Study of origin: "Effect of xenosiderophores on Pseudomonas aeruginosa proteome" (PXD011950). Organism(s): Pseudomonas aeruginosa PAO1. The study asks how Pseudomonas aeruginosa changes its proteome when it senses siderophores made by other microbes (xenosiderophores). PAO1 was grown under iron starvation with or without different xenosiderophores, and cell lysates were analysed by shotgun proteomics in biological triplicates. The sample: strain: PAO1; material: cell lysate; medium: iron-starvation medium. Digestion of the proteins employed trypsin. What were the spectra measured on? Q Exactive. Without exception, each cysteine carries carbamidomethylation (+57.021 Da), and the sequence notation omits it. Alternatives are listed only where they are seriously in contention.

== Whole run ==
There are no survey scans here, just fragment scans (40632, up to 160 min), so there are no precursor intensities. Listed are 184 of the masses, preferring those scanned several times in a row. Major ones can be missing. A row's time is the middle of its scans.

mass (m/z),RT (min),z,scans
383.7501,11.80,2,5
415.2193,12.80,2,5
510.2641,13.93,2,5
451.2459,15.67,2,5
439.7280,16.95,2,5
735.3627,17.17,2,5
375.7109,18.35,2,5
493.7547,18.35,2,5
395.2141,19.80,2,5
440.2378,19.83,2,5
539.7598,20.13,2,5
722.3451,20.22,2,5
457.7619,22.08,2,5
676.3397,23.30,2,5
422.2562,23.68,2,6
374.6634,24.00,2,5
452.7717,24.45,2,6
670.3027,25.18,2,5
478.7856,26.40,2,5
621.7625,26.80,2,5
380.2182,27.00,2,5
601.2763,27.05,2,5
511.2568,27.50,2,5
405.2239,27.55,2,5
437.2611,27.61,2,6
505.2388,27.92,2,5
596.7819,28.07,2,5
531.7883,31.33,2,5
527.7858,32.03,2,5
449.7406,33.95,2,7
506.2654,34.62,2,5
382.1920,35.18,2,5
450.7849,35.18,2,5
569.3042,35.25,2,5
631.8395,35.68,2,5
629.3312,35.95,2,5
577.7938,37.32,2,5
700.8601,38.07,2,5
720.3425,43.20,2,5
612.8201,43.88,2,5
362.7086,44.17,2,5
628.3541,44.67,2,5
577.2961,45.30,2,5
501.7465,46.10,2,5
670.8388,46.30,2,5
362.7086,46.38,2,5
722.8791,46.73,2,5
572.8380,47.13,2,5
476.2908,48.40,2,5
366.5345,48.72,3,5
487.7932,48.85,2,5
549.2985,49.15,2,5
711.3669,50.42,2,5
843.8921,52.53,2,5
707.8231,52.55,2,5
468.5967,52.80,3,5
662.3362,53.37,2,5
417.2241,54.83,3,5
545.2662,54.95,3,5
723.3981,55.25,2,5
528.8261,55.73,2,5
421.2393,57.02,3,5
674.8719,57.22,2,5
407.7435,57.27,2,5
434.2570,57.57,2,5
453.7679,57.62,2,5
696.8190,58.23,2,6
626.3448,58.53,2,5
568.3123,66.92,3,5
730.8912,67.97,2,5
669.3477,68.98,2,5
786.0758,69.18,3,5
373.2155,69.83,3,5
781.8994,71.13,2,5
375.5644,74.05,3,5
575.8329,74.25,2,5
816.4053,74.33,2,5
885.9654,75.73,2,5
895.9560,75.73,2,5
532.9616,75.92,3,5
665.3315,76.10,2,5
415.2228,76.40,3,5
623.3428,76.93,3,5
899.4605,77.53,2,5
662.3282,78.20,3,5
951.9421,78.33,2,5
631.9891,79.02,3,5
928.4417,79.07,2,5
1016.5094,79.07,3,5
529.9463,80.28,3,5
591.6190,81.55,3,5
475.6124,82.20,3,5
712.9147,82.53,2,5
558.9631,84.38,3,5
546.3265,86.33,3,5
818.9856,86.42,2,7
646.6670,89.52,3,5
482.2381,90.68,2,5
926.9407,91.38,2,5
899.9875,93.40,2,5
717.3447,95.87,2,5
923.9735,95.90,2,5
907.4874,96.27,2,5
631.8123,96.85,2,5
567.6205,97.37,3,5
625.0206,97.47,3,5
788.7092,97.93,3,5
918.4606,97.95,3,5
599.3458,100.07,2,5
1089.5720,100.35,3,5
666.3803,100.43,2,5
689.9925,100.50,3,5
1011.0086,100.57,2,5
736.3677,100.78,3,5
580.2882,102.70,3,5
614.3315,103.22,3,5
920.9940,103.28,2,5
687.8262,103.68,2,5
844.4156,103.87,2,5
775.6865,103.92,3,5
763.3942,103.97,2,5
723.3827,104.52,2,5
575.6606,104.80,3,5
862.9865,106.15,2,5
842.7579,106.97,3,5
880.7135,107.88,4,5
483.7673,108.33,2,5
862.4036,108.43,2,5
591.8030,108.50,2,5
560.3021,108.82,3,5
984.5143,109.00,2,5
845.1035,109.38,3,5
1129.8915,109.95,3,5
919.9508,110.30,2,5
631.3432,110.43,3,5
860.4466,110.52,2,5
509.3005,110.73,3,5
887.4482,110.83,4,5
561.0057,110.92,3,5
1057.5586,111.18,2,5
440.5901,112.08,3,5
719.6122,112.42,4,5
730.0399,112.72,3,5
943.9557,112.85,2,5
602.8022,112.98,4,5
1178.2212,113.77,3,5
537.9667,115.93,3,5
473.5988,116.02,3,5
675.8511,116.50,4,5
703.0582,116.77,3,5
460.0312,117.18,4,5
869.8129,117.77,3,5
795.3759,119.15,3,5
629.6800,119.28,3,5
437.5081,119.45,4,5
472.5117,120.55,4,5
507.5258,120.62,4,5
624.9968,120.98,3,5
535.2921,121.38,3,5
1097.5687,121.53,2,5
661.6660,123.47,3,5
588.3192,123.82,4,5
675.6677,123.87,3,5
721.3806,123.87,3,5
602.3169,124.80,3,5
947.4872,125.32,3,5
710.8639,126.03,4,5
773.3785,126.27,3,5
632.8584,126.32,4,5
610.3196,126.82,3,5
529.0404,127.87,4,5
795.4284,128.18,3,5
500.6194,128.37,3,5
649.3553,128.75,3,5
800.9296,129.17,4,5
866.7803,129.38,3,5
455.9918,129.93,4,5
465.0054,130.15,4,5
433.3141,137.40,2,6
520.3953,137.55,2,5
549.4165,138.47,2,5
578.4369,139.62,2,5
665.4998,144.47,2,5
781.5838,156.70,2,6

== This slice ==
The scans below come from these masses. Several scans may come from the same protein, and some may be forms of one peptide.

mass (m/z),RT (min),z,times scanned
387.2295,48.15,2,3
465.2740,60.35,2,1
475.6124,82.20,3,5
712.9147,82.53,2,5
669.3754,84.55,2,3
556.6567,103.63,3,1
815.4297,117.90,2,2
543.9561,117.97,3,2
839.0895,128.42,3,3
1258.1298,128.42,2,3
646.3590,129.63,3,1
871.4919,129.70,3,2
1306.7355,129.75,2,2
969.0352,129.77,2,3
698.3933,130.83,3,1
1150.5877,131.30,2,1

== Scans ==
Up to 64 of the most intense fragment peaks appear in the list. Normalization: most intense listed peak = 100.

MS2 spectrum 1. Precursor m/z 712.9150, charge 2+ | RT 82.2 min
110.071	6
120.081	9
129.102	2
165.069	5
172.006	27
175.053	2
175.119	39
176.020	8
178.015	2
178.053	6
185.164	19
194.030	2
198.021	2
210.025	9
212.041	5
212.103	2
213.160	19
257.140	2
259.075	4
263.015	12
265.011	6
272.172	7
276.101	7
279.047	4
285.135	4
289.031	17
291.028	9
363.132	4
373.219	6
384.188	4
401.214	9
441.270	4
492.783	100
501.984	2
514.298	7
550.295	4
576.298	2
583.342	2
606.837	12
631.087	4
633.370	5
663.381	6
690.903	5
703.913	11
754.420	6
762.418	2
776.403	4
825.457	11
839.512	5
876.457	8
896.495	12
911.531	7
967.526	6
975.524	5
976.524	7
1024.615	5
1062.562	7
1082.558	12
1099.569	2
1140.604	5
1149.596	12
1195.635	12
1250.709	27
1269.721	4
Peptide: VLLDAAATRLPER
Match confidence: very high, 99%
Source protein: Pyochelin synthetase PchE (pchE, G3XCV2)
Peak annotations: 175.119 (y1+), 185.164 (a2+), 213.160 (b2+), 384.188 (y3-NH3+), 401.214 (y3+), 441.270 (b4+), 492.783 (y9++), 514.298 (y4+), 550.295 (y10++), 583.342 (b6+), 606.837 (y11++), 663.381 (y12++), 703.913 (precursor-H2O++), 754.420 (y6-NH3+), 825.457 (y7-NH3+), 896.495 (y8-NH3+), 911.531 (b9+), 967.526 (y9-NH3+), 1024.615 (b10+), 1082.558 (y10-NH3+), 1195.635 (y11-NH3+), 1250.709 (b12+)

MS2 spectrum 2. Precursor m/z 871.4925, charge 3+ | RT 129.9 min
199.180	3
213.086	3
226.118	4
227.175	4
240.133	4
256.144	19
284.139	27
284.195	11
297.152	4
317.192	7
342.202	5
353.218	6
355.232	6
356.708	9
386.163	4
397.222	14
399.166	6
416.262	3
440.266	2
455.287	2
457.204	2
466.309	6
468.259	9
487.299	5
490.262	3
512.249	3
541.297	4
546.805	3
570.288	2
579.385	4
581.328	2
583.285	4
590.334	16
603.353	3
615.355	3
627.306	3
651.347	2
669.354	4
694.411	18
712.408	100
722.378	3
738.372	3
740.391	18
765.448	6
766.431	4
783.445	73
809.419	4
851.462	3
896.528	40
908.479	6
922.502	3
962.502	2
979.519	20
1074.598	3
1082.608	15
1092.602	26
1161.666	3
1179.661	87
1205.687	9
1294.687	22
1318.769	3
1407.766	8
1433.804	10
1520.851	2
Peptide: GLLAGEQAPAALLLDPWLAPQAVAAR
Match confidence: very high, 99%
Source protein: Pyochelin synthetase PchE (pchE, G3XCV2)
Peak annotations: 199.180 (LL-CO internal), 213.086 (DP internal), 226.118 (PQ internal), 227.175 (LL internal), 240.133 (APA internal), 256.144 (PW-CO internal), 284.139 (PW internal), 284.195 (b3+), 297.152 (QAP internal), 317.192 (y3+), 342.202 (LLD internal), 353.218 (PAAL internal), 355.232 (b4+), 356.708 (y7++), 386.163 (AGEQ internal), 397.222 (PWL internal), 399.166 (DPW internal), 416.262 (y4+), 455.287 (LLLD internal), 468.259 (PWLA internal), 487.299 (y5+), 512.249 (LDPW internal), 541.297 (b6+), 579.385 (PAALLL internal), 590.334 (y11++), 615.355 (y6+), 651.347 (b7-H2O+), 669.354 (b7+), 712.408 (y7+), 722.378 (b8-H2O+), 740.391 (b8+), 783.445 (y8+), 896.528 (y9+), 908.479 (b10+), 979.519 (b11+), 1074.598 (b12-H2O+), 1082.608 (y10+), 1092.602 (b12+), 1179.661 (y11+), 1205.687 (b13+), 1294.687 (y12+), 1318.769 (b14+), 1407.766 (y13+), 1433.804 (b15+), 1520.851 (y14+)

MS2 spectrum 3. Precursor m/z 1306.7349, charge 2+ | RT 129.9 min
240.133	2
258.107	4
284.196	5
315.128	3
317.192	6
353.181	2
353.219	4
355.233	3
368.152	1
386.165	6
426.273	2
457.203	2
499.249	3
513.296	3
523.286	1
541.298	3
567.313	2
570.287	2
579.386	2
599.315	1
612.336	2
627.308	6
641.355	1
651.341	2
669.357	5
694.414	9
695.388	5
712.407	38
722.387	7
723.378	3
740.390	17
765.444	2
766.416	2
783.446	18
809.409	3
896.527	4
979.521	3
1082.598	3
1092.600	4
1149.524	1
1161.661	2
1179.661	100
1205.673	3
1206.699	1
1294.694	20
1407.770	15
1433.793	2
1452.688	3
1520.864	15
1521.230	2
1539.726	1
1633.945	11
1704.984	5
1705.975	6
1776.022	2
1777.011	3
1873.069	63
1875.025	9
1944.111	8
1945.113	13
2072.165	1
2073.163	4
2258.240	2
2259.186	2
The same neutral mass as scan 2, in a different charge state and at about the same time. The peaks in common include scan 2's y7+, y8+, y9+, y10+, y11+, y12+, y13+ and y14+.
Peptide: GLLAGEQAPAALLLDPWLAPQAVAAR
Match confidence: very high, 99%
Source protein: Pyochelin synthetase PchE (pchE, G3XCV2)
Peak annotations: 240.133 (APA internal), 258.107 (EQ internal), 284.196 (b3+), 315.128 (GEQ internal), 317.192 (y3+), 353.219 (PAAL internal), 355.233 (b4+), 386.165 (AGEQ internal), 523.286 (b6-H2O+), 541.298 (b6+), 579.386 (PAALLL internal), 651.341 (b7-H2O+), 669.357 (b7+), 695.388 (y7-NH3+), 712.407 (y7+), 722.387 (b8-H2O+), 723.378 (b8-NH3+), 740.390 (b8+), 766.416 (y8-NH3+), 783.446 (y8+), 896.527 (y9+), 979.521 (b11+), 1082.598 (y10+), 1092.600 (b12+), 1179.661 (y11+), 1205.673 (b13+), 1294.694 (y12+), 1407.770 (y13+), 1433.793 (b15+), 1520.864 (y14+), 1633.945 (y15+), 1704.984 (y16+), 1705.975 (y16+ isotope), 1776.022 (y17+), 1777.011 (y17+ isotope), 1873.069 (y18+), 1944.111 (y19+), 1945.113 (y19+ isotope), 2072.165 (y20+), 2258.240 (y22+)

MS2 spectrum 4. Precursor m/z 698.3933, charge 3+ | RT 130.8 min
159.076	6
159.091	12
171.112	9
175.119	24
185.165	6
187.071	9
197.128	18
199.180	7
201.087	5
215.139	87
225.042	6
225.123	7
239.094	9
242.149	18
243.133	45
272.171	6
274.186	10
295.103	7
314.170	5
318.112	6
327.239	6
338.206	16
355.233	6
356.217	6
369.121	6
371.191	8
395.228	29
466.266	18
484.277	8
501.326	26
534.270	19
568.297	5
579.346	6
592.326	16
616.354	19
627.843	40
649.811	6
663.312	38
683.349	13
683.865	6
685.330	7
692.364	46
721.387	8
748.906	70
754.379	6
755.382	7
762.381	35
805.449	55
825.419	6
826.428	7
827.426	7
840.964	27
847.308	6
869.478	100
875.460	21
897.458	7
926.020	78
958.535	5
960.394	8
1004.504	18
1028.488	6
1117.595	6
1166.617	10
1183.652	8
Peptide: EILGALLEAPLELDDGLRR
Match confidence: very high, 99%
Source protein: Pyochelin synthetase PchE (pchE, G3XCV2)
Peak annotations: 171.112 (LG internal), 175.119 (y1+), 201.087 (EA internal), 215.139 (a2+), 225.123 (b2-H2O+), 242.149 (LGA internal), 243.133 (b2+), 314.170 (LEA internal), 338.206 (b3-H2O+), 355.233 (ILGA internal), 356.217 (b3+), 395.228 (b4-H2O+), 466.266 (b5-H2O+), 484.277 (b5+), 501.326 (y4+), 568.297 (PLELD internal), 579.346 (b6-H2O+), 592.326 (y10++), 616.354 (y5+), 627.843 (y11++), 692.364 (y12++), 748.906 (y13++), 805.449 (y14++), 840.964 (y15++), 869.478 (y16++), 926.020 (y17++), 1166.617 (y10-NH3+), 1183.652 (y10+)

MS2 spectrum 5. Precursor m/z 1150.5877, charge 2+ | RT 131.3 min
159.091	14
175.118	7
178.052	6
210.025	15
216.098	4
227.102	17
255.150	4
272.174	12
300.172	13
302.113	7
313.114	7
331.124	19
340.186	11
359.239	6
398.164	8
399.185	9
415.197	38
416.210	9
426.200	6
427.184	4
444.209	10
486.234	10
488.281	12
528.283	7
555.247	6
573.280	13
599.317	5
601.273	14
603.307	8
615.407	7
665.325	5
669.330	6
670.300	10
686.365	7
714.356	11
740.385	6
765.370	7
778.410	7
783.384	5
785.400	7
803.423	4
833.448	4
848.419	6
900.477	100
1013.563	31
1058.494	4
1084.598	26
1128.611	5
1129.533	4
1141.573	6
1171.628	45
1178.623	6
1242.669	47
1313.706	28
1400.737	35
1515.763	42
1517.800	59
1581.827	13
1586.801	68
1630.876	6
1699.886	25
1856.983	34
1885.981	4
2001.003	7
Peptide: WLDWLADSAASALPSLDEALR
Match confidence: very high, 99%
Source protein: Pyochelin synthetase PchE (pchE, G3XCV2)
Peak annotations: 159.091 (imm. W), 175.118 (y1+), 272.174 (a2+), 300.172 (b2+), 302.113 (DW internal), 359.239 (y3+), 415.197 (b3+), 486.234 (DWLA internal), 488.281 (y4+), 528.283 (LDWL internal), 573.280 (a4+), 601.273 (b4+), 603.307 (y5+), 686.365 (a5+), 714.356 (b5+), 785.400 (b6+), 803.423 (y7+), 900.477 (y8+), 1013.563 (y9+), 1058.494 (b9+), 1084.598 (y10+), 1129.533 (b10+), 1141.573 (precursor-H2O++), 1171.628 (y11+), 1242.669 (y12+), 1313.706 (y13+), 1400.737 (y14+), 1515.763 (y15+), 1586.801 (y16+), 1699.886 (y17+), 1885.981 (y18+), 2001.003 (y19+)

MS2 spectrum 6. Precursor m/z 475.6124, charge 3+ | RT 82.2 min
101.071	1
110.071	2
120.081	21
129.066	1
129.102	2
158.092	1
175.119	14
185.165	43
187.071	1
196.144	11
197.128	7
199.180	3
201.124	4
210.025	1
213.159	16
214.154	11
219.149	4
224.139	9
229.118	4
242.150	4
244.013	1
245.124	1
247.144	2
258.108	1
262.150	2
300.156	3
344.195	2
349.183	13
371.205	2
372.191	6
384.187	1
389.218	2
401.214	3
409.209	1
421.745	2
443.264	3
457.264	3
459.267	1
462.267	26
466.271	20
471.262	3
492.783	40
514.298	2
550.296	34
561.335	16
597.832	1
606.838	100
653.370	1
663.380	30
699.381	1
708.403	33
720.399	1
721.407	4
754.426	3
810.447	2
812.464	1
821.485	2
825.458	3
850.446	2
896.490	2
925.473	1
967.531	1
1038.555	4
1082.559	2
The same neutral mass as scan 1, in a different charge state and at about the same time. The peaks in common include that scan's b2+, y1+, y3+, y4+, y9++, y10++, y11++ and y12++.
Peptide: VLLDAAATRLPER
Match confidence: very high, 99%
Source protein: Pyochelin synthetase PchE (pchE, G3XCV2)
Peak annotations: 158.092 (y1-NH3+), 175.119 (y1+), 185.165 (a2+), 187.071 (DA internal), 201.124 (LD-CO internal), 213.159 (b2+), 229.118 (LD internal), 258.108 (DAA internal), 300.156 (LDA internal), 384.187 (y3-NH3+), 401.214 (y3+), 421.745 (y7++), 457.264 (y8++), 492.783 (y9++), 514.298 (y4+), 550.296 (y10++), 561.335 (b11++), 597.832 (y11-H2O++), 606.838 (y11++), 653.370 (y5-NH3+), 663.380 (y12++), 754.426 (y6-NH3+), 825.458 (y7-NH3+), 896.490 (y8-NH3+), 967.531 (y9-NH3+), 1082.559 (y10-NH3+)

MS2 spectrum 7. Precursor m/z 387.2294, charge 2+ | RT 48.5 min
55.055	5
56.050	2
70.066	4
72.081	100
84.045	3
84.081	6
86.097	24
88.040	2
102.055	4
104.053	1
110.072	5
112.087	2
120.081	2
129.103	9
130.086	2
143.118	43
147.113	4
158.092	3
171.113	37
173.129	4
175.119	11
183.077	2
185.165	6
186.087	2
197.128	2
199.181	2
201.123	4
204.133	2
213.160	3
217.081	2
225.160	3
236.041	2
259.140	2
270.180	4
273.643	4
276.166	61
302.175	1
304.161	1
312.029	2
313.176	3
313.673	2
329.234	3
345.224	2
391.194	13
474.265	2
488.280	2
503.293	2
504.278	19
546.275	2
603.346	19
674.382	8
Peptide: VAVLDTR
Match confidence: very high, 99%
Source protein: Pyochelin synthetase PchE (pchE, G3XCV2)
Peak annotations: 72.081 (imm. V), 86.097 (imm. L/I), 88.040 (imm. D), 112.087 (imm. R-NH3), 143.118 (a2+), 158.092 (y1-NH3+), 171.113 (b2+), 175.119 (y1+), 185.165 (VL-CO internal), 213.160 (VL internal), 217.081 (DT internal), 259.140 (y2-NH3+), 270.180 (b3+), 276.166 (y2+), 302.175 (y5++), 391.194 (y3+), 504.278 (y4+), 603.346 (y5+), 674.382 (y6+)

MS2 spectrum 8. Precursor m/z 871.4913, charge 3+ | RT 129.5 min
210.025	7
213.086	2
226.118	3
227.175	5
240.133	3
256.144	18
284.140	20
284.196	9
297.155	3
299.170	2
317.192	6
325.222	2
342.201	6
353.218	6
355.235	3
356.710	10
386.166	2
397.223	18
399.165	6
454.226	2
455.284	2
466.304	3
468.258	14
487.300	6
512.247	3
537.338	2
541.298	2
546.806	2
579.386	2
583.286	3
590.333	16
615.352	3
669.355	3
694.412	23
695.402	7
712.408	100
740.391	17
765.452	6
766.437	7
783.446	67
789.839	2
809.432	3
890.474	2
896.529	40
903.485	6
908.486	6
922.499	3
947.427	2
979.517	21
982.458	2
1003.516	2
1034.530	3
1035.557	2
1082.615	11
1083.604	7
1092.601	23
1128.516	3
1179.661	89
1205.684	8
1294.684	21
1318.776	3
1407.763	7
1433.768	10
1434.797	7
Same neutral mass as scan 3, in a different charge state and at about the same time. Recurring here: scan 3's y3+, y7+, y8+, y9+, y10+, y11+, y12+ and y13+.
Peptide: GLLAGEQAPAALLLDPWLAPQAVAAR
Match confidence: very high, 99%
Source protein: Pyochelin synthetase PchE (pchE, G3XCV2)
Peak annotations: 213.086 (DP internal), 226.118 (PQ internal), 227.175 (LL internal), 240.133 (APA internal), 256.144 (PW-CO internal), 284.140 (PW internal), 284.196 (b3+), 297.155 (QAP internal), 299.170 (QAV internal), 317.192 (y3+), 342.201 (LLD internal), 353.218 (PAAL internal), 355.235 (b4+), 356.710 (y7++), 386.166 (AGEQ internal), 397.223 (PWL internal), 399.165 (DPW internal), 455.284 (LLLD internal), 466.304 (PAALL internal), 468.258 (PWLA internal), 487.300 (y5+), 512.247 (LDPW internal), 541.298 (b6+), 579.386 (PAALLL internal), 590.333 (y11++), 615.352 (y6+), 669.355 (b7+), 712.408 (y7+), 740.391 (b8+), 783.446 (y8+), 890.474 (b10-H2O+), 896.529 (y9+), 908.486 (b10+), 979.517 (b11+), 1082.615 (y10+), 1092.601 (b12+), 1179.661 (y11+), 1205.684 (b13+), 1294.684 (y12+), 1318.776 (b14+), 1407.763 (y13+)

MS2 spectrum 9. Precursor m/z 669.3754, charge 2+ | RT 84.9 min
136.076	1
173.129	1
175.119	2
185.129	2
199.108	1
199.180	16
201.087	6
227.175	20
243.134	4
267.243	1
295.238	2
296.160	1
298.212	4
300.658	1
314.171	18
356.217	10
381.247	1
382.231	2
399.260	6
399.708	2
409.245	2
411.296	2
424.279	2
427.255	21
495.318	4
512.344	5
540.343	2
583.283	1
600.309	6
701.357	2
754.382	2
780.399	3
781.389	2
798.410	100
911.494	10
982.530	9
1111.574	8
Peptide: LLEALPTPAAGER
Match confidence: very high, 99%
Source protein: Pyochelin synthetase PchE (pchE, G3XCV2)
Peak annotations: 175.119 (y1+), 185.129 (AL internal), 199.108 (PT internal), 199.180 (a2+), 201.087 (EA internal), 227.175 (b2+), 243.134 (LE internal), 296.160 (PTP internal), 300.658 (y6++), 314.171 (LEA internal), 356.217 (b3+), 399.260 (a4+), 399.708 (y8++), 409.245 (b4-H2O+), 427.255 (b4+), 512.344 (a5+), 540.343 (b5+), 583.283 (y6-NH3+), 600.309 (y6+), 701.357 (y7+), 780.399 (y8-H2O+), 781.389 (y8-NH3+), 798.410 (y8+), 911.494 (y9+), 982.530 (y10+), 1111.574 (y11+)

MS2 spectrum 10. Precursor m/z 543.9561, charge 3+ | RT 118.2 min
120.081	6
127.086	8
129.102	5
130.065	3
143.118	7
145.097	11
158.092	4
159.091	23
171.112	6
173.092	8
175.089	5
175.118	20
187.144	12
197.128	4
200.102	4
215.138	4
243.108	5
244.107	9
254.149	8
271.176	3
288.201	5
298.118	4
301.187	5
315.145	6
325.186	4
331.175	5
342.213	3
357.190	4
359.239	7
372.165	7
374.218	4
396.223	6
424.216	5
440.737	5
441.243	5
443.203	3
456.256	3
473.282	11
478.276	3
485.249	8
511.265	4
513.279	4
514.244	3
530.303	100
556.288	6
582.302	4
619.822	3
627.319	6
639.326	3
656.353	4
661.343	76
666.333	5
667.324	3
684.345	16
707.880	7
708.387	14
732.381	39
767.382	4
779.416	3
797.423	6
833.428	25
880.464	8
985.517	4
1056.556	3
Peptide: LGWQAAGLTAMGNALR
Match confidence: very high, 99%
Source protein: Pyochelin synthetase PchE (pchE, G3XCV2)
Peak annotations: 143.118 (a2+), 145.097 (TA-CO internal), 158.092 (y1-NH3+), 159.091 (imm. W), 171.112 (b2+), 173.092 (TA internal), 175.118 (y1+), 187.144 (LT-CO internal), 197.128 (LT-H2O internal), 200.102 (QA internal), 215.138 (LT internal), 243.108 (GNA internal), 244.107 (GW internal), 271.176 (y2-NH3+), 288.201 (y2+), 315.145 (WQ internal), 331.175 (y6++), 342.213 (y3-NH3+), 357.190 (b3+), 359.239 (y3+), 372.165 (GWQ internal), 443.203 (GWQA internal), 456.256 (y4-NH3+), 473.282 (y4+), 485.249 (b4+), 513.279 (y5-NH3+), 530.303 (y5+), 556.288 (b5+), 627.319 (b6+), 656.353 (a7+), 661.343 (y6+), 666.333 (b7-H2O+), 667.324 (b7-NH3+), 684.345 (b7+), 732.381 (y7+), 779.416 (b8-H2O+), 797.423 (b8+), 833.428 (y8+), 880.464 (b9-H2O+), 985.517 (y10-H2O+), 1056.556 (y11-H2O+)

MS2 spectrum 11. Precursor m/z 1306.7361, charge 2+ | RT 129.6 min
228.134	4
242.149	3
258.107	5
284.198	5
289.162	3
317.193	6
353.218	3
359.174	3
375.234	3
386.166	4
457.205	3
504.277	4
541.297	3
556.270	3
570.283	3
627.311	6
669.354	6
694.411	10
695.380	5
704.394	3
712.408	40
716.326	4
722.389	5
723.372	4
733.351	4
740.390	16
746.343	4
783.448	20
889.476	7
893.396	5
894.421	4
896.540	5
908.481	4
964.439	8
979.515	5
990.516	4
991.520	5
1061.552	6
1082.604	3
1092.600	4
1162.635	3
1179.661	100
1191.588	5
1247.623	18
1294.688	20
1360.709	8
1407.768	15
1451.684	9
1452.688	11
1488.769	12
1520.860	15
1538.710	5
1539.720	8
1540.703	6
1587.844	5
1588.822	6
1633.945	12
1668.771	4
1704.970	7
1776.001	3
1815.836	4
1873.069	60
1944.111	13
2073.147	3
The same neutral mass as scan 2, at another charge and at about the same time. Recurring here: that scan's y7+, y8+, y9+, y10+, y11+, y12+, y13+ and y14+.
Peptide: GLLAGEQAPAALLLDPWLAPQAVAAR
Match confidence: very high, 99%
Source protein: Pyochelin synthetase PchE (pchE, G3XCV2)
Peak annotations: 242.149 (LAG internal), 258.107 (EQ internal), 284.198 (b3+), 317.193 (y3+), 353.218 (PAAL internal), 386.166 (AGEQ internal), 541.297 (b6+), 669.354 (b7+), 695.380 (y7-NH3+), 704.394 (y13++), 712.408 (y7+), 722.389 (b8-H2O+), 723.372 (b8-NH3+), 740.390 (b8+), 783.448 (y8+), 896.540 (y9+), 908.481 (b10+), 979.515 (b11+), 1082.604 (y10+), 1092.600 (b12+), 1162.635 (y11-NH3+), 1179.661 (y11+), 1294.688 (y12+), 1407.768 (y13+), 1520.860 (y14+), 1633.945 (y15+), 1704.970 (y16+), 1776.001 (y17+), 1873.069 (y18+), 1944.111 (y19+)

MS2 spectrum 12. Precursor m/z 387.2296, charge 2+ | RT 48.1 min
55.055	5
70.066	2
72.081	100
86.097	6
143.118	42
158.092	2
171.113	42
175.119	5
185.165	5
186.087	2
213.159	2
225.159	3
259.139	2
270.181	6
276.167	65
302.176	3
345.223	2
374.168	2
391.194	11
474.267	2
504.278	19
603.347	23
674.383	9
The same precursor as scan 7 and at about the same time. The peaks in common include scan 7's b3+, y1+, y2+, y3+, y4+, y5+, y5++ and y6+.
Peptide: VAVLDTR
Match confidence: very high, 99%
Source protein: Pyochelin synthetase PchE (pchE, G3XCV2)
Peak annotations: 72.081 (imm. V), 86.097 (imm. L/I), 143.118 (a2+), 158.092 (y1-NH3+), 171.113 (b2+), 175.119 (y1+), 185.165 (VL-CO internal), 213.159 (VL internal), 259.139 (y2-NH3+), 270.181 (b3+), 276.167 (y2+), 302.176 (y5++), 374.168 (y3-NH3+), 391.194 (y3+), 504.278 (y4+), 603.347 (y5+), 674.383 (y6+)

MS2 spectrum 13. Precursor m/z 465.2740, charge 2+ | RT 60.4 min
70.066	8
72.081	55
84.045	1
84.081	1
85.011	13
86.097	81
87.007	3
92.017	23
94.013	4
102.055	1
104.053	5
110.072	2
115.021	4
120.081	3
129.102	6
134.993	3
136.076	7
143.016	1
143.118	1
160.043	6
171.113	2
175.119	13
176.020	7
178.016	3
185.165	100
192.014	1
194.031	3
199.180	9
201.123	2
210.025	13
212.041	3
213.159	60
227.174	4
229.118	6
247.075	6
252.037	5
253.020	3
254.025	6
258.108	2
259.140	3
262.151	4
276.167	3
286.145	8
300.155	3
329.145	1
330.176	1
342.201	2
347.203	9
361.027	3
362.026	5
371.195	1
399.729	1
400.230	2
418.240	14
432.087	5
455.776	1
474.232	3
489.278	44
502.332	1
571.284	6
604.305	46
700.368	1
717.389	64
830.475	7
Peptide: VLLDAAATR
Match confidence: very high, 99%
Source protein: Pyochelin synthetase PchE (pchE, G3XCV2)
Peak annotations: 72.081 (imm. V), 86.097 (imm. L/I), 175.119 (y1+), 185.165 (a2+), 199.180 (LL-CO internal), 201.123 (LD-CO internal), 213.159 (b2+), 227.174 (LL internal), 229.118 (LD internal), 258.108 (DAA internal), 259.140 (y2-NH3+), 276.167 (y2+), 300.155 (LDA internal), 329.145 (DAAA internal), 330.176 (y3-NH3+), 342.201 (LLD internal), 347.203 (y3+), 371.195 (LDAA internal), 400.230 (y4-H2O+), 418.240 (y4+), 489.278 (y5+), 604.305 (y6+), 700.368 (y7-NH3+), 717.389 (y7+), 830.475 (y8+)

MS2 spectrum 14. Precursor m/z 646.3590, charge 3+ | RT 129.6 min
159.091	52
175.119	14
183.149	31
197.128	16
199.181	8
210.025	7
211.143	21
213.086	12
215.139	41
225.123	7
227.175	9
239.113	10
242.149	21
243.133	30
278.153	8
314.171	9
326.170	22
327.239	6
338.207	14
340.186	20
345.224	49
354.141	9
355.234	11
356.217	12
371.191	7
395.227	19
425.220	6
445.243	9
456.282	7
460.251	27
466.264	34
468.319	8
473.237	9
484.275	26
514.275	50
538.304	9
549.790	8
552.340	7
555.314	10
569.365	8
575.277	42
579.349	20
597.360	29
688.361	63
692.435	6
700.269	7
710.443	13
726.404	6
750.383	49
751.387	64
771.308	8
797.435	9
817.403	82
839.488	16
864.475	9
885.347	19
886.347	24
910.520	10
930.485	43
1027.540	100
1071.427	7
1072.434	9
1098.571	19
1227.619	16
Compared with scan 4, this peptide measures about 156.10 Da lighter. Shared peaks include that scan's b2+, b3+, b5+ and y1+. Shifted by that mass, divided by the ion's charge: scan 4's y4+ to 345.224 (y3+ here), y5+ to 460.251 (y4+ here), y10+ to 1027.540 (y9+ here), y10++ to 514.275 (y9++ here), y11++ to 549.790 (y10++ here).
Peptide: EILGALLEAPLELDDGLR
Match confidence: very high, 99%
Source protein: Pyochelin synthetase PchE (pchE, G3XCV2)
Peak annotations: 175.119 (y1+), 183.149 (PL-CO internal), 199.181 (IL-CO internal), 211.143 (PL internal), 215.139 (a2+), 225.123 (b2-H2O+), 227.175 (IL internal), 242.149 (LGA internal), 243.133 (b2+), 314.171 (LEA internal), 338.207 (b3-H2O+), 340.186 (PLE internal), 345.224 (y3+), 355.234 (ILGA internal), 356.217 (b3+), 395.227 (b4-H2O+), 456.282 (a5+), 460.251 (y4+), 466.264 (b5-H2O+), 484.275 (b5+), 514.275 (y9++), 549.790 (y10++), 569.365 (a6+), 575.277 (y5+), 579.349 (b6-H2O+), 597.360 (b6+), 688.361 (y6+), 692.435 (b7-H2O+), 710.443 (b7+), 817.403 (y7+), 839.488 (b8+), 910.520 (b9+), 930.485 (y8+), 1027.540 (y9+), 1098.571 (y10+), 1227.619 (y11+)
Apparently also in the isolation window: THDMNTANWIPDLFMK [z=3] - 239.113 (b2+), 278.153 (y2+), 354.141 (b3+), 425.220 (y3+), 538.304 (y4+), 700.269 (b6+), 750.383 (y6+), 771.308 (b7+), 885.347 (b8+), 1071.427 (b9+)

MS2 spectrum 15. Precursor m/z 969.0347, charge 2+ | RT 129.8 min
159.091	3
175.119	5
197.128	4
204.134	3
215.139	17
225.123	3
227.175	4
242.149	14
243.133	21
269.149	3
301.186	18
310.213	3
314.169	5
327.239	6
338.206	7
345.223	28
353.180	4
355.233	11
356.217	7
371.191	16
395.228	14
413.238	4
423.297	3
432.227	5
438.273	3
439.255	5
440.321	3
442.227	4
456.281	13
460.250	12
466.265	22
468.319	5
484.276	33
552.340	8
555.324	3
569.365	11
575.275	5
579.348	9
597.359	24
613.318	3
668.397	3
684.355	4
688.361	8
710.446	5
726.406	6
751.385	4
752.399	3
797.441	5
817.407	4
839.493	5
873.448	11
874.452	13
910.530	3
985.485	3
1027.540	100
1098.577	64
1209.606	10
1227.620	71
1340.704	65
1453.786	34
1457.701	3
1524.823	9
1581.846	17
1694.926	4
Same neutral mass as scan 14, in a different charge state and at about the same time. The peaks in common include that scan's y3+, y4+, y5+, y6+, y7+, y9+, y10+ and y11+.
Peptide: EILGALLEAPLELDDGLR
Match confidence: very high, 99%
Source protein: Pyochelin synthetase PchE (pchE, G3XCV2)
Peak annotations: 175.119 (y1+), 215.139 (a2+), 225.123 (b2-H2O+), 227.175 (IL internal), 242.149 (LGA internal), 243.133 (b2+), 314.169 (LEA internal), 338.206 (b3-H2O+), 345.223 (y3+), 355.233 (ILGA internal), 356.217 (b3+), 395.228 (b4-H2O+), 413.238 (b4+), 456.281 (a5+), 460.250 (y4+), 466.265 (b5-H2O+), 484.276 (b5+), 569.365 (a6+), 575.275 (y5+), 579.348 (b6-H2O+), 597.359 (b6+), 688.361 (y6+), 710.446 (b7+), 817.407 (y7+), 839.493 (b8+), 910.530 (b9+), 1027.540 (y9+), 1098.577 (y10+), 1209.606 (y11-H2O+), 1227.620 (y11+), 1340.704 (y12+), 1453.786 (y13+), 1524.823 (y14+), 1581.846 (y15+), 1694.926 (y16+)

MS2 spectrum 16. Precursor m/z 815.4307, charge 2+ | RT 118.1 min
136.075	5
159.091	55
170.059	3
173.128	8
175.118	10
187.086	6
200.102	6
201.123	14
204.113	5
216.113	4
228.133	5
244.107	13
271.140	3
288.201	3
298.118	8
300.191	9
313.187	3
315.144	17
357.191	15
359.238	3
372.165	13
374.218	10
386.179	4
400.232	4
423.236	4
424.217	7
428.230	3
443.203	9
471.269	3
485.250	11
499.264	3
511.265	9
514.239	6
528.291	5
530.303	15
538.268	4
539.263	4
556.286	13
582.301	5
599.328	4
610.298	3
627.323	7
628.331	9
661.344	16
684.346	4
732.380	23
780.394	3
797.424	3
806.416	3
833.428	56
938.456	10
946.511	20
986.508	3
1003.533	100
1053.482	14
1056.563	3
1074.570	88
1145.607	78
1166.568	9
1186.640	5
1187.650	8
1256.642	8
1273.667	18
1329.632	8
Same neutral mass as scan 10, at another charge and at about the same time. Shared peaks include scan 10's b8+, y1+, y2+, y3+, y5+, y6+, y7+ and y8+.
Peptide: LGWQAAGLTAMGNALR
Match confidence: very high, 99%
Source protein: Pyochelin synthetase PchE (pchE, G3XCV2)
Peak annotations: 159.091 (imm. W), 175.118 (y1+), 200.102 (QA internal), 216.113 (GW-CO internal), 244.107 (GW internal), 271.140 (QAA internal), 288.201 (y2+), 313.187 (AAGL internal), 315.144 (WQ internal), 357.191 (b3+), 359.238 (y3+), 372.165 (GWQ internal), 386.179 (WQA internal), 443.203 (GWQA internal), 485.250 (b4+), 528.291 (a5+), 530.303 (y5+), 539.263 (b5-NH3+), 556.286 (b5+), 599.328 (a6+), 610.298 (b6-NH3+), 627.323 (b6+), 628.331 (y13-H2O++), 661.344 (y6+), 684.346 (b7+), 732.380 (y7+), 797.424 (b8+), 806.416 (precursor-H2O++), 833.428 (y8+), 946.511 (y9+), 986.508 (y10-NH3+), 1003.533 (y10+), 1056.563 (y11-H2O+), 1074.570 (y11+), 1145.607 (y12+), 1256.642 (y13-NH3+), 1273.667 (y13+)

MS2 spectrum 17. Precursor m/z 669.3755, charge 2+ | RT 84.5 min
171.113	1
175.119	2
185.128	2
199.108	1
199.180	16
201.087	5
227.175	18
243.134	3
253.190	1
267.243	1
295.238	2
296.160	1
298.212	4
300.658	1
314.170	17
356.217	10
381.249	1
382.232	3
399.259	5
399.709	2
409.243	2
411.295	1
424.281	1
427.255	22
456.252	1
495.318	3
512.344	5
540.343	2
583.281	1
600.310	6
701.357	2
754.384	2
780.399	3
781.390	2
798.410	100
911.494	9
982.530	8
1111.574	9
Same precursor as scan 9 and at about the same time. The peaks in common include that scan's y6+, y6++, y7+, y8+, y8++, y9+, y10+ and y11+.
Peptide: LLEALPTPAAGER
Match confidence: very high, 99%
Source protein: Pyochelin synthetase PchE (pchE, G3XCV2)
Peak annotations: 171.113 (PT-CO internal), 175.119 (y1+), 185.128 (AL internal), 199.108 (PT internal), 199.180 (a2+), 201.087 (EA internal), 227.175 (b2+), 243.134 (LE internal), 296.160 (PTP internal), 300.658 (y6++), 314.170 (LEA internal), 356.217 (b3+), 399.259 (a4+), 399.709 (y8++), 409.243 (b4-H2O+), 427.255 (b4+), 456.252 (y9++), 512.344 (a5+), 540.343 (b5+), 583.281 (y6-NH3+), 600.310 (y6+), 701.357 (y7+), 780.399 (y8-H2O+), 781.390 (y8-NH3+), 798.410 (y8+), 911.494 (y9+), 982.530 (y10+), 1111.574 (y11+)

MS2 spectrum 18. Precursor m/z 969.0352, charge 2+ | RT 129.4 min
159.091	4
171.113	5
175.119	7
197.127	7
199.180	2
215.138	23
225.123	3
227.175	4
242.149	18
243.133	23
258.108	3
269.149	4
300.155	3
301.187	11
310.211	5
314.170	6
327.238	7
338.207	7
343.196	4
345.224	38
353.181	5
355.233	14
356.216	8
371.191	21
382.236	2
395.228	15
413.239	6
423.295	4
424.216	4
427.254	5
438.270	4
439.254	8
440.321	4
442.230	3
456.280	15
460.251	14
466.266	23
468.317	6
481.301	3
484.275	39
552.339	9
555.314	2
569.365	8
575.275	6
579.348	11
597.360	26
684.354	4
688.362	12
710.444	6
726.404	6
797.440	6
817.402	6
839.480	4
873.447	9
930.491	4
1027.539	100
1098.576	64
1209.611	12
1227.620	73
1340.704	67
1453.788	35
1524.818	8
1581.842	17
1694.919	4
Same neutral mass as scan 14, in a different charge state and at about the same time. Shared peaks include scan 14's y4+, y5+, y6+, y7+, y8+, y9+, y10+ and y11+.
Peptide: EILGALLEAPLELDDGLR
Match confidence: very high, 99%
Source protein: Pyochelin synthetase PchE (pchE, G3XCV2)
Peak annotations: 171.113 (LG internal), 175.119 (y1+), 199.180 (IL-CO internal), 215.138 (a2+), 225.123 (b2-H2O+), 227.175 (IL internal), 242.149 (LGA internal), 243.133 (b2+), 314.170 (LEA internal), 338.207 (b3-H2O+), 345.224 (y3+), 355.233 (ILGA internal), 356.216 (b3+), 395.228 (b4-H2O+), 413.239 (b4+), 427.254 (ALLE internal), 456.280 (a5+), 460.251 (y4+), 466.266 (b5-H2O+), 484.275 (b5+), 569.365 (a6+), 575.275 (y5+), 579.348 (b6-H2O+), 597.360 (b6+), 688.362 (y6+), 710.444 (b7+), 817.402 (y7+), 839.480 (b8+), 930.491 (y8+), 1027.539 (y9+), 1098.576 (y10+), 1209.611 (y11-H2O+), 1227.620 (y11+), 1340.704 (y12+), 1453.788 (y13+), 1524.818 (y14+), 1581.842 (y15+), 1694.919 (y16+)

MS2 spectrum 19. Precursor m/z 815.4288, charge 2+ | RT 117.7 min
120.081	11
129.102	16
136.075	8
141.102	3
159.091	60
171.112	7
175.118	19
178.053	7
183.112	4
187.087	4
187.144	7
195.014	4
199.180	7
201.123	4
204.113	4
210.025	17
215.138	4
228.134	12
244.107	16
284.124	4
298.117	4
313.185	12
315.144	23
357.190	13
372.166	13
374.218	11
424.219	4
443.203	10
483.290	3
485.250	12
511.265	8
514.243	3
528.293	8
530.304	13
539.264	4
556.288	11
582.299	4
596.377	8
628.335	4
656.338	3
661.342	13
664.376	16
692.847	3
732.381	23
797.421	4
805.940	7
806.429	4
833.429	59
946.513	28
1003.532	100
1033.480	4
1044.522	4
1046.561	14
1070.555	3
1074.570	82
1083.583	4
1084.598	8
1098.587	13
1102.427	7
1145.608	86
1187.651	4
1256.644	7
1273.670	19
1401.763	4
The same neutral mass as scan 10, in a different charge state and at about the same time. The peaks in common include scan 10's b4+, b5+, b8+, y1+, y5+, y6+, y7+ and y8+.
Peptide: LGWQAAGLTAMGNALR
Match confidence: very high, 99%
Source protein: Pyochelin synthetase PchE (pchE, G3XCV2)
Peak annotations: 159.091 (imm. W), 171.112 (b2+), 175.118 (y1+), 187.144 (LT-CO internal), 215.138 (LT internal), 244.107 (GW internal), 313.185 (AAGL internal), 315.144 (WQ internal), 357.190 (b3+), 372.166 (GWQ internal), 443.203 (GWQA internal), 485.250 (b4+), 528.293 (a5+), 530.304 (y5+), 539.264 (b5-NH3+), 556.288 (b5+), 628.335 (y13-H2O++), 661.342 (y6+), 732.381 (y7+), 797.421 (b8+), 806.429 (precursor-H2O++), 833.429 (y8+), 946.513 (y9+), 1003.532 (y10+), 1074.570 (y11+), 1145.608 (y12+), 1256.644 (y13-NH3+), 1273.670 (y13+)

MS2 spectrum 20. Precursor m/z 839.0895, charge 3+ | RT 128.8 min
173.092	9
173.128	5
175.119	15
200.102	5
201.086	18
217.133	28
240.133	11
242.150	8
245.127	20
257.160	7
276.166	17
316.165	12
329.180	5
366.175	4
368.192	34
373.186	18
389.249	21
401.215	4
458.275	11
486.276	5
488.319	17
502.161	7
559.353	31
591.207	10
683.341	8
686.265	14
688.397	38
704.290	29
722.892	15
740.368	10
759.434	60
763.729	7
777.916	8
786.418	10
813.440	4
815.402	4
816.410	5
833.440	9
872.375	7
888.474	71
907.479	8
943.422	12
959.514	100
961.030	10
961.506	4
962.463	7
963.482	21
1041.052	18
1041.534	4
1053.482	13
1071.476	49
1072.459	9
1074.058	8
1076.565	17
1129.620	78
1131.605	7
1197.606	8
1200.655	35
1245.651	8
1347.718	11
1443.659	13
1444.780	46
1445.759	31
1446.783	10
Peptide: AEGSMDLPAAQPFAGLAEAEAVLTR
Match confidence: very high, 99%
Source protein: Pyochelin synthetase PchE (pchE, G3XCV2)
Peak annotations: 173.092 (a2+), 175.119 (y1+), 200.102 (AQ internal), 201.086 (b2+), 217.133 (PF-CO internal), 240.133 (PAA internal), 242.150 (AGL internal), 245.127 (PF internal), 276.166 (y2+), 316.165 (PFA internal), 368.192 (PAAQ internal), 373.186 (QPF internal), 389.249 (y3+), 488.319 (y4+), 559.353 (y5+), 591.207 (b6+), 688.397 (y6+), 704.290 (b7+), 722.892 (y14++), 759.434 (y7+), 777.916 (y15-H2O++), 813.440 (y16-H2O++), 815.402 (y24+++), 872.375 (b9+), 888.474 (y8+), 943.422 (b10+), 959.514 (y9+), 1071.476 (b11+), 1129.620 (y11+), 1200.655 (y12+), 1347.718 (y13+), 1443.659 (b15+), 1444.780 (y14+)

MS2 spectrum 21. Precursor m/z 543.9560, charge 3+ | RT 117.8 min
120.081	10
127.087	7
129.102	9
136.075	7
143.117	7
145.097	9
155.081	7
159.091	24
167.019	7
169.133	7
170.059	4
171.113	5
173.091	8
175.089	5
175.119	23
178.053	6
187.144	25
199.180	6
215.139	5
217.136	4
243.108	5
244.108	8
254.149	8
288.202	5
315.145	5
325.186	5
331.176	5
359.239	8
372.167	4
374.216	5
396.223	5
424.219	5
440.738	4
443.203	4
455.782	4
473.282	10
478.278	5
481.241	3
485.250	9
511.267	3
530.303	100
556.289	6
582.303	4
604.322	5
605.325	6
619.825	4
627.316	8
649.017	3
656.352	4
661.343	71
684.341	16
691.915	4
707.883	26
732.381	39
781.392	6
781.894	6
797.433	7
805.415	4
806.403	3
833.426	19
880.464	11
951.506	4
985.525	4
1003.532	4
Same precursor as scan 10 and at about the same time. The peaks in common include that scan's y2+, y3+, y4+, y5+, y6+, y6++, y7+ and y8+.
Peptide: LGWQAAGLTAMGNALR
Match confidence: very high, 99%
Source protein: Pyochelin synthetase PchE (pchE, G3XCV2)
Peak annotations: 143.117 (a2+), 145.097 (TA-CO internal), 155.081 (TA-H2O internal), 159.091 (imm. W), 171.113 (b2+), 173.091 (TA internal), 175.119 (y1+), 187.144 (LT-CO internal), 215.139 (LT internal), 243.108 (GNA internal), 244.108 (GW internal), 288.202 (y2+), 315.145 (WQ internal), 331.176 (y6++), 359.239 (y3+), 372.167 (GWQ internal), 443.203 (GWQA internal), 473.282 (y4+), 485.250 (b4+), 530.303 (y5+), 556.289 (b5+), 656.352 (a7+), 661.343 (y6+), 684.341 (b7+), 732.381 (y7+), 797.433 (b8+), 833.426 (y8+), 880.464 (b9-H2O+), 951.506 (b10-H2O+), 985.525 (y10-H2O+), 1003.532 (y10+)

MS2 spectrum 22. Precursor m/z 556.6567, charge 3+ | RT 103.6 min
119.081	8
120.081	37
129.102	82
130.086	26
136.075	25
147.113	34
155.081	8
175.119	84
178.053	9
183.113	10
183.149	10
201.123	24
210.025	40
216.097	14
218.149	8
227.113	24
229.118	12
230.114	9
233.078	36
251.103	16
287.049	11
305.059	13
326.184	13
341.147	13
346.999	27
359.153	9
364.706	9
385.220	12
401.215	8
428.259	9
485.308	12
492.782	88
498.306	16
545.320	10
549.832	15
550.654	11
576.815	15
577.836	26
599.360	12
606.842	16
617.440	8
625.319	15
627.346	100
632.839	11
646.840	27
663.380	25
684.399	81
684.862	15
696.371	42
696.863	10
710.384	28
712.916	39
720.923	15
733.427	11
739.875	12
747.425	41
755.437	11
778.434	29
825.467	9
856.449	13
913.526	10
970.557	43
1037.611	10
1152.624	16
Compared with scan 1, the neutral mass is about 243.13 Da heavier. Recurring here: that scan's y1+, y3+, y9++, y11++ and y12++. Shifted by that mass: scan 1's b4+ to 684.399 (b6+ here).
Peptide: SRVLLDAAATRLPER
Match confidence: very high, 99%
Source protein: Pyochelin synthetase PchE (pchE, G3XCV2)
Peak annotations: 175.119 (y1+), 227.113 (b2-NH3+), 326.184 (b3-NH3+), 401.215 (y3+), 492.782 (y9++), 550.654 (precursor-H2O+++), 577.836 (b11++), 606.842 (y11++), 663.380 (y12++), 684.399 (b6+), 712.916 (y13++), 747.425 (b14++), 755.437 (b7+), 825.467 (y7-NH3+), 913.526 (y8+)

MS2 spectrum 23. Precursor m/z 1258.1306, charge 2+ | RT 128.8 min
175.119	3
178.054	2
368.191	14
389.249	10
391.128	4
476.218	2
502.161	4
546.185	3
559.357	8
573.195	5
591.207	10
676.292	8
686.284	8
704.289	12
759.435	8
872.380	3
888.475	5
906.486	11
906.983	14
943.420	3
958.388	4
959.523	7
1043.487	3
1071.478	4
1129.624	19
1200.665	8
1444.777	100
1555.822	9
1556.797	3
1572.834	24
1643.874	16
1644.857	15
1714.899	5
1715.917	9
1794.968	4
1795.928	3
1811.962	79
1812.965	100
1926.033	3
The same neutral mass as scan 20, at another charge and at about the same time. The peaks in common include that scan's y3+, y5+, y7+, y8+, y9+, y11+, y12+ and y14+.
Peptide: AEGSMDLPAAQPFAGLAEAEAVLTR
Match confidence: very high, 99%
Source protein: Pyochelin synthetase PchE (pchE, G3XCV2)
Peak annotations: 175.119 (y1+), 368.191 (PAAQ internal), 389.249 (y3+), 391.128 (GSMD internal), 559.357 (y5+), 573.195 (b6-H2O+), 591.207 (b6+), 676.292 (a7+), 686.284 (b7-H2O+), 704.289 (b7+), 759.435 (y7+), 872.380 (b9+), 888.475 (y8+), 906.486 (y18++), 906.983 (y18++ isotope), 943.420 (b10+), 959.523 (y9+), 1043.487 (a11+), 1071.478 (b11+), 1129.624 (y11+), 1200.665 (y12+), 1444.777 (y14+), 1555.822 (y15-NH3+), 1572.834 (y15+), 1643.874 (y16+), 1714.899 (y17+), 1715.917 (y17+ isotope), 1811.962 (y18+), 1812.965 (y18+ isotope)

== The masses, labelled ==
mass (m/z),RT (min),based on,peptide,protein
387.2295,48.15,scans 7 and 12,VAVLDTR,pchE
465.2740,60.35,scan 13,VLLDAAATR,pchE
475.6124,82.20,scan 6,VLLDAAATRLPER,pchE
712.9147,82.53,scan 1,VLLDAAATRLPER,pchE
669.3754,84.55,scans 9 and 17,LLEALPTPAAGER,pchE
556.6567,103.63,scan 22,SRVLLDAAATRLPER,pchE
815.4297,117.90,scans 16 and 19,LGWQAAGLTAMGNALR,pchE
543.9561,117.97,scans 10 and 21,LGWQAAGLTAMGNALR,pchE
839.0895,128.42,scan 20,AEGSMDLPAAQPFAGLAEAEAVLTR,pchE
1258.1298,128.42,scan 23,AEGSMDLPAAQPFAGLAEAEAVLTR,pchE
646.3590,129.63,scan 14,EILGALLEAPLELDDGLR,pchE
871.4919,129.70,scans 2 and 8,GLLAGEQAPAALLLDPWLAPQAVAAR,pchE
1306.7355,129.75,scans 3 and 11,GLLAGEQAPAALLLDPWLAPQAVAAR,pchE
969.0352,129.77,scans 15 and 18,EILGALLEAPLELDDGLR,pchE
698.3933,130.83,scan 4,EILGALLEAPLELDDGLRR,pchE
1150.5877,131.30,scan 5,WLDWLADSAASALPSLDEALR,pchE

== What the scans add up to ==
- Scans 1, 2, 3, 4, 5, 6, 7, 8, 9, 10, 11, 12, 13, 14, 15, 16, 17, 18, 19, 20, 21, 22 and 23: 11 peptides of Pyochelin synthetase PchE (pchE, G3XCV2). These scans cover residues 996-1039, 1041-1061, 1063-1104, 1115-1127, 1130-1136 and 1161-1175 of its 1438 residues.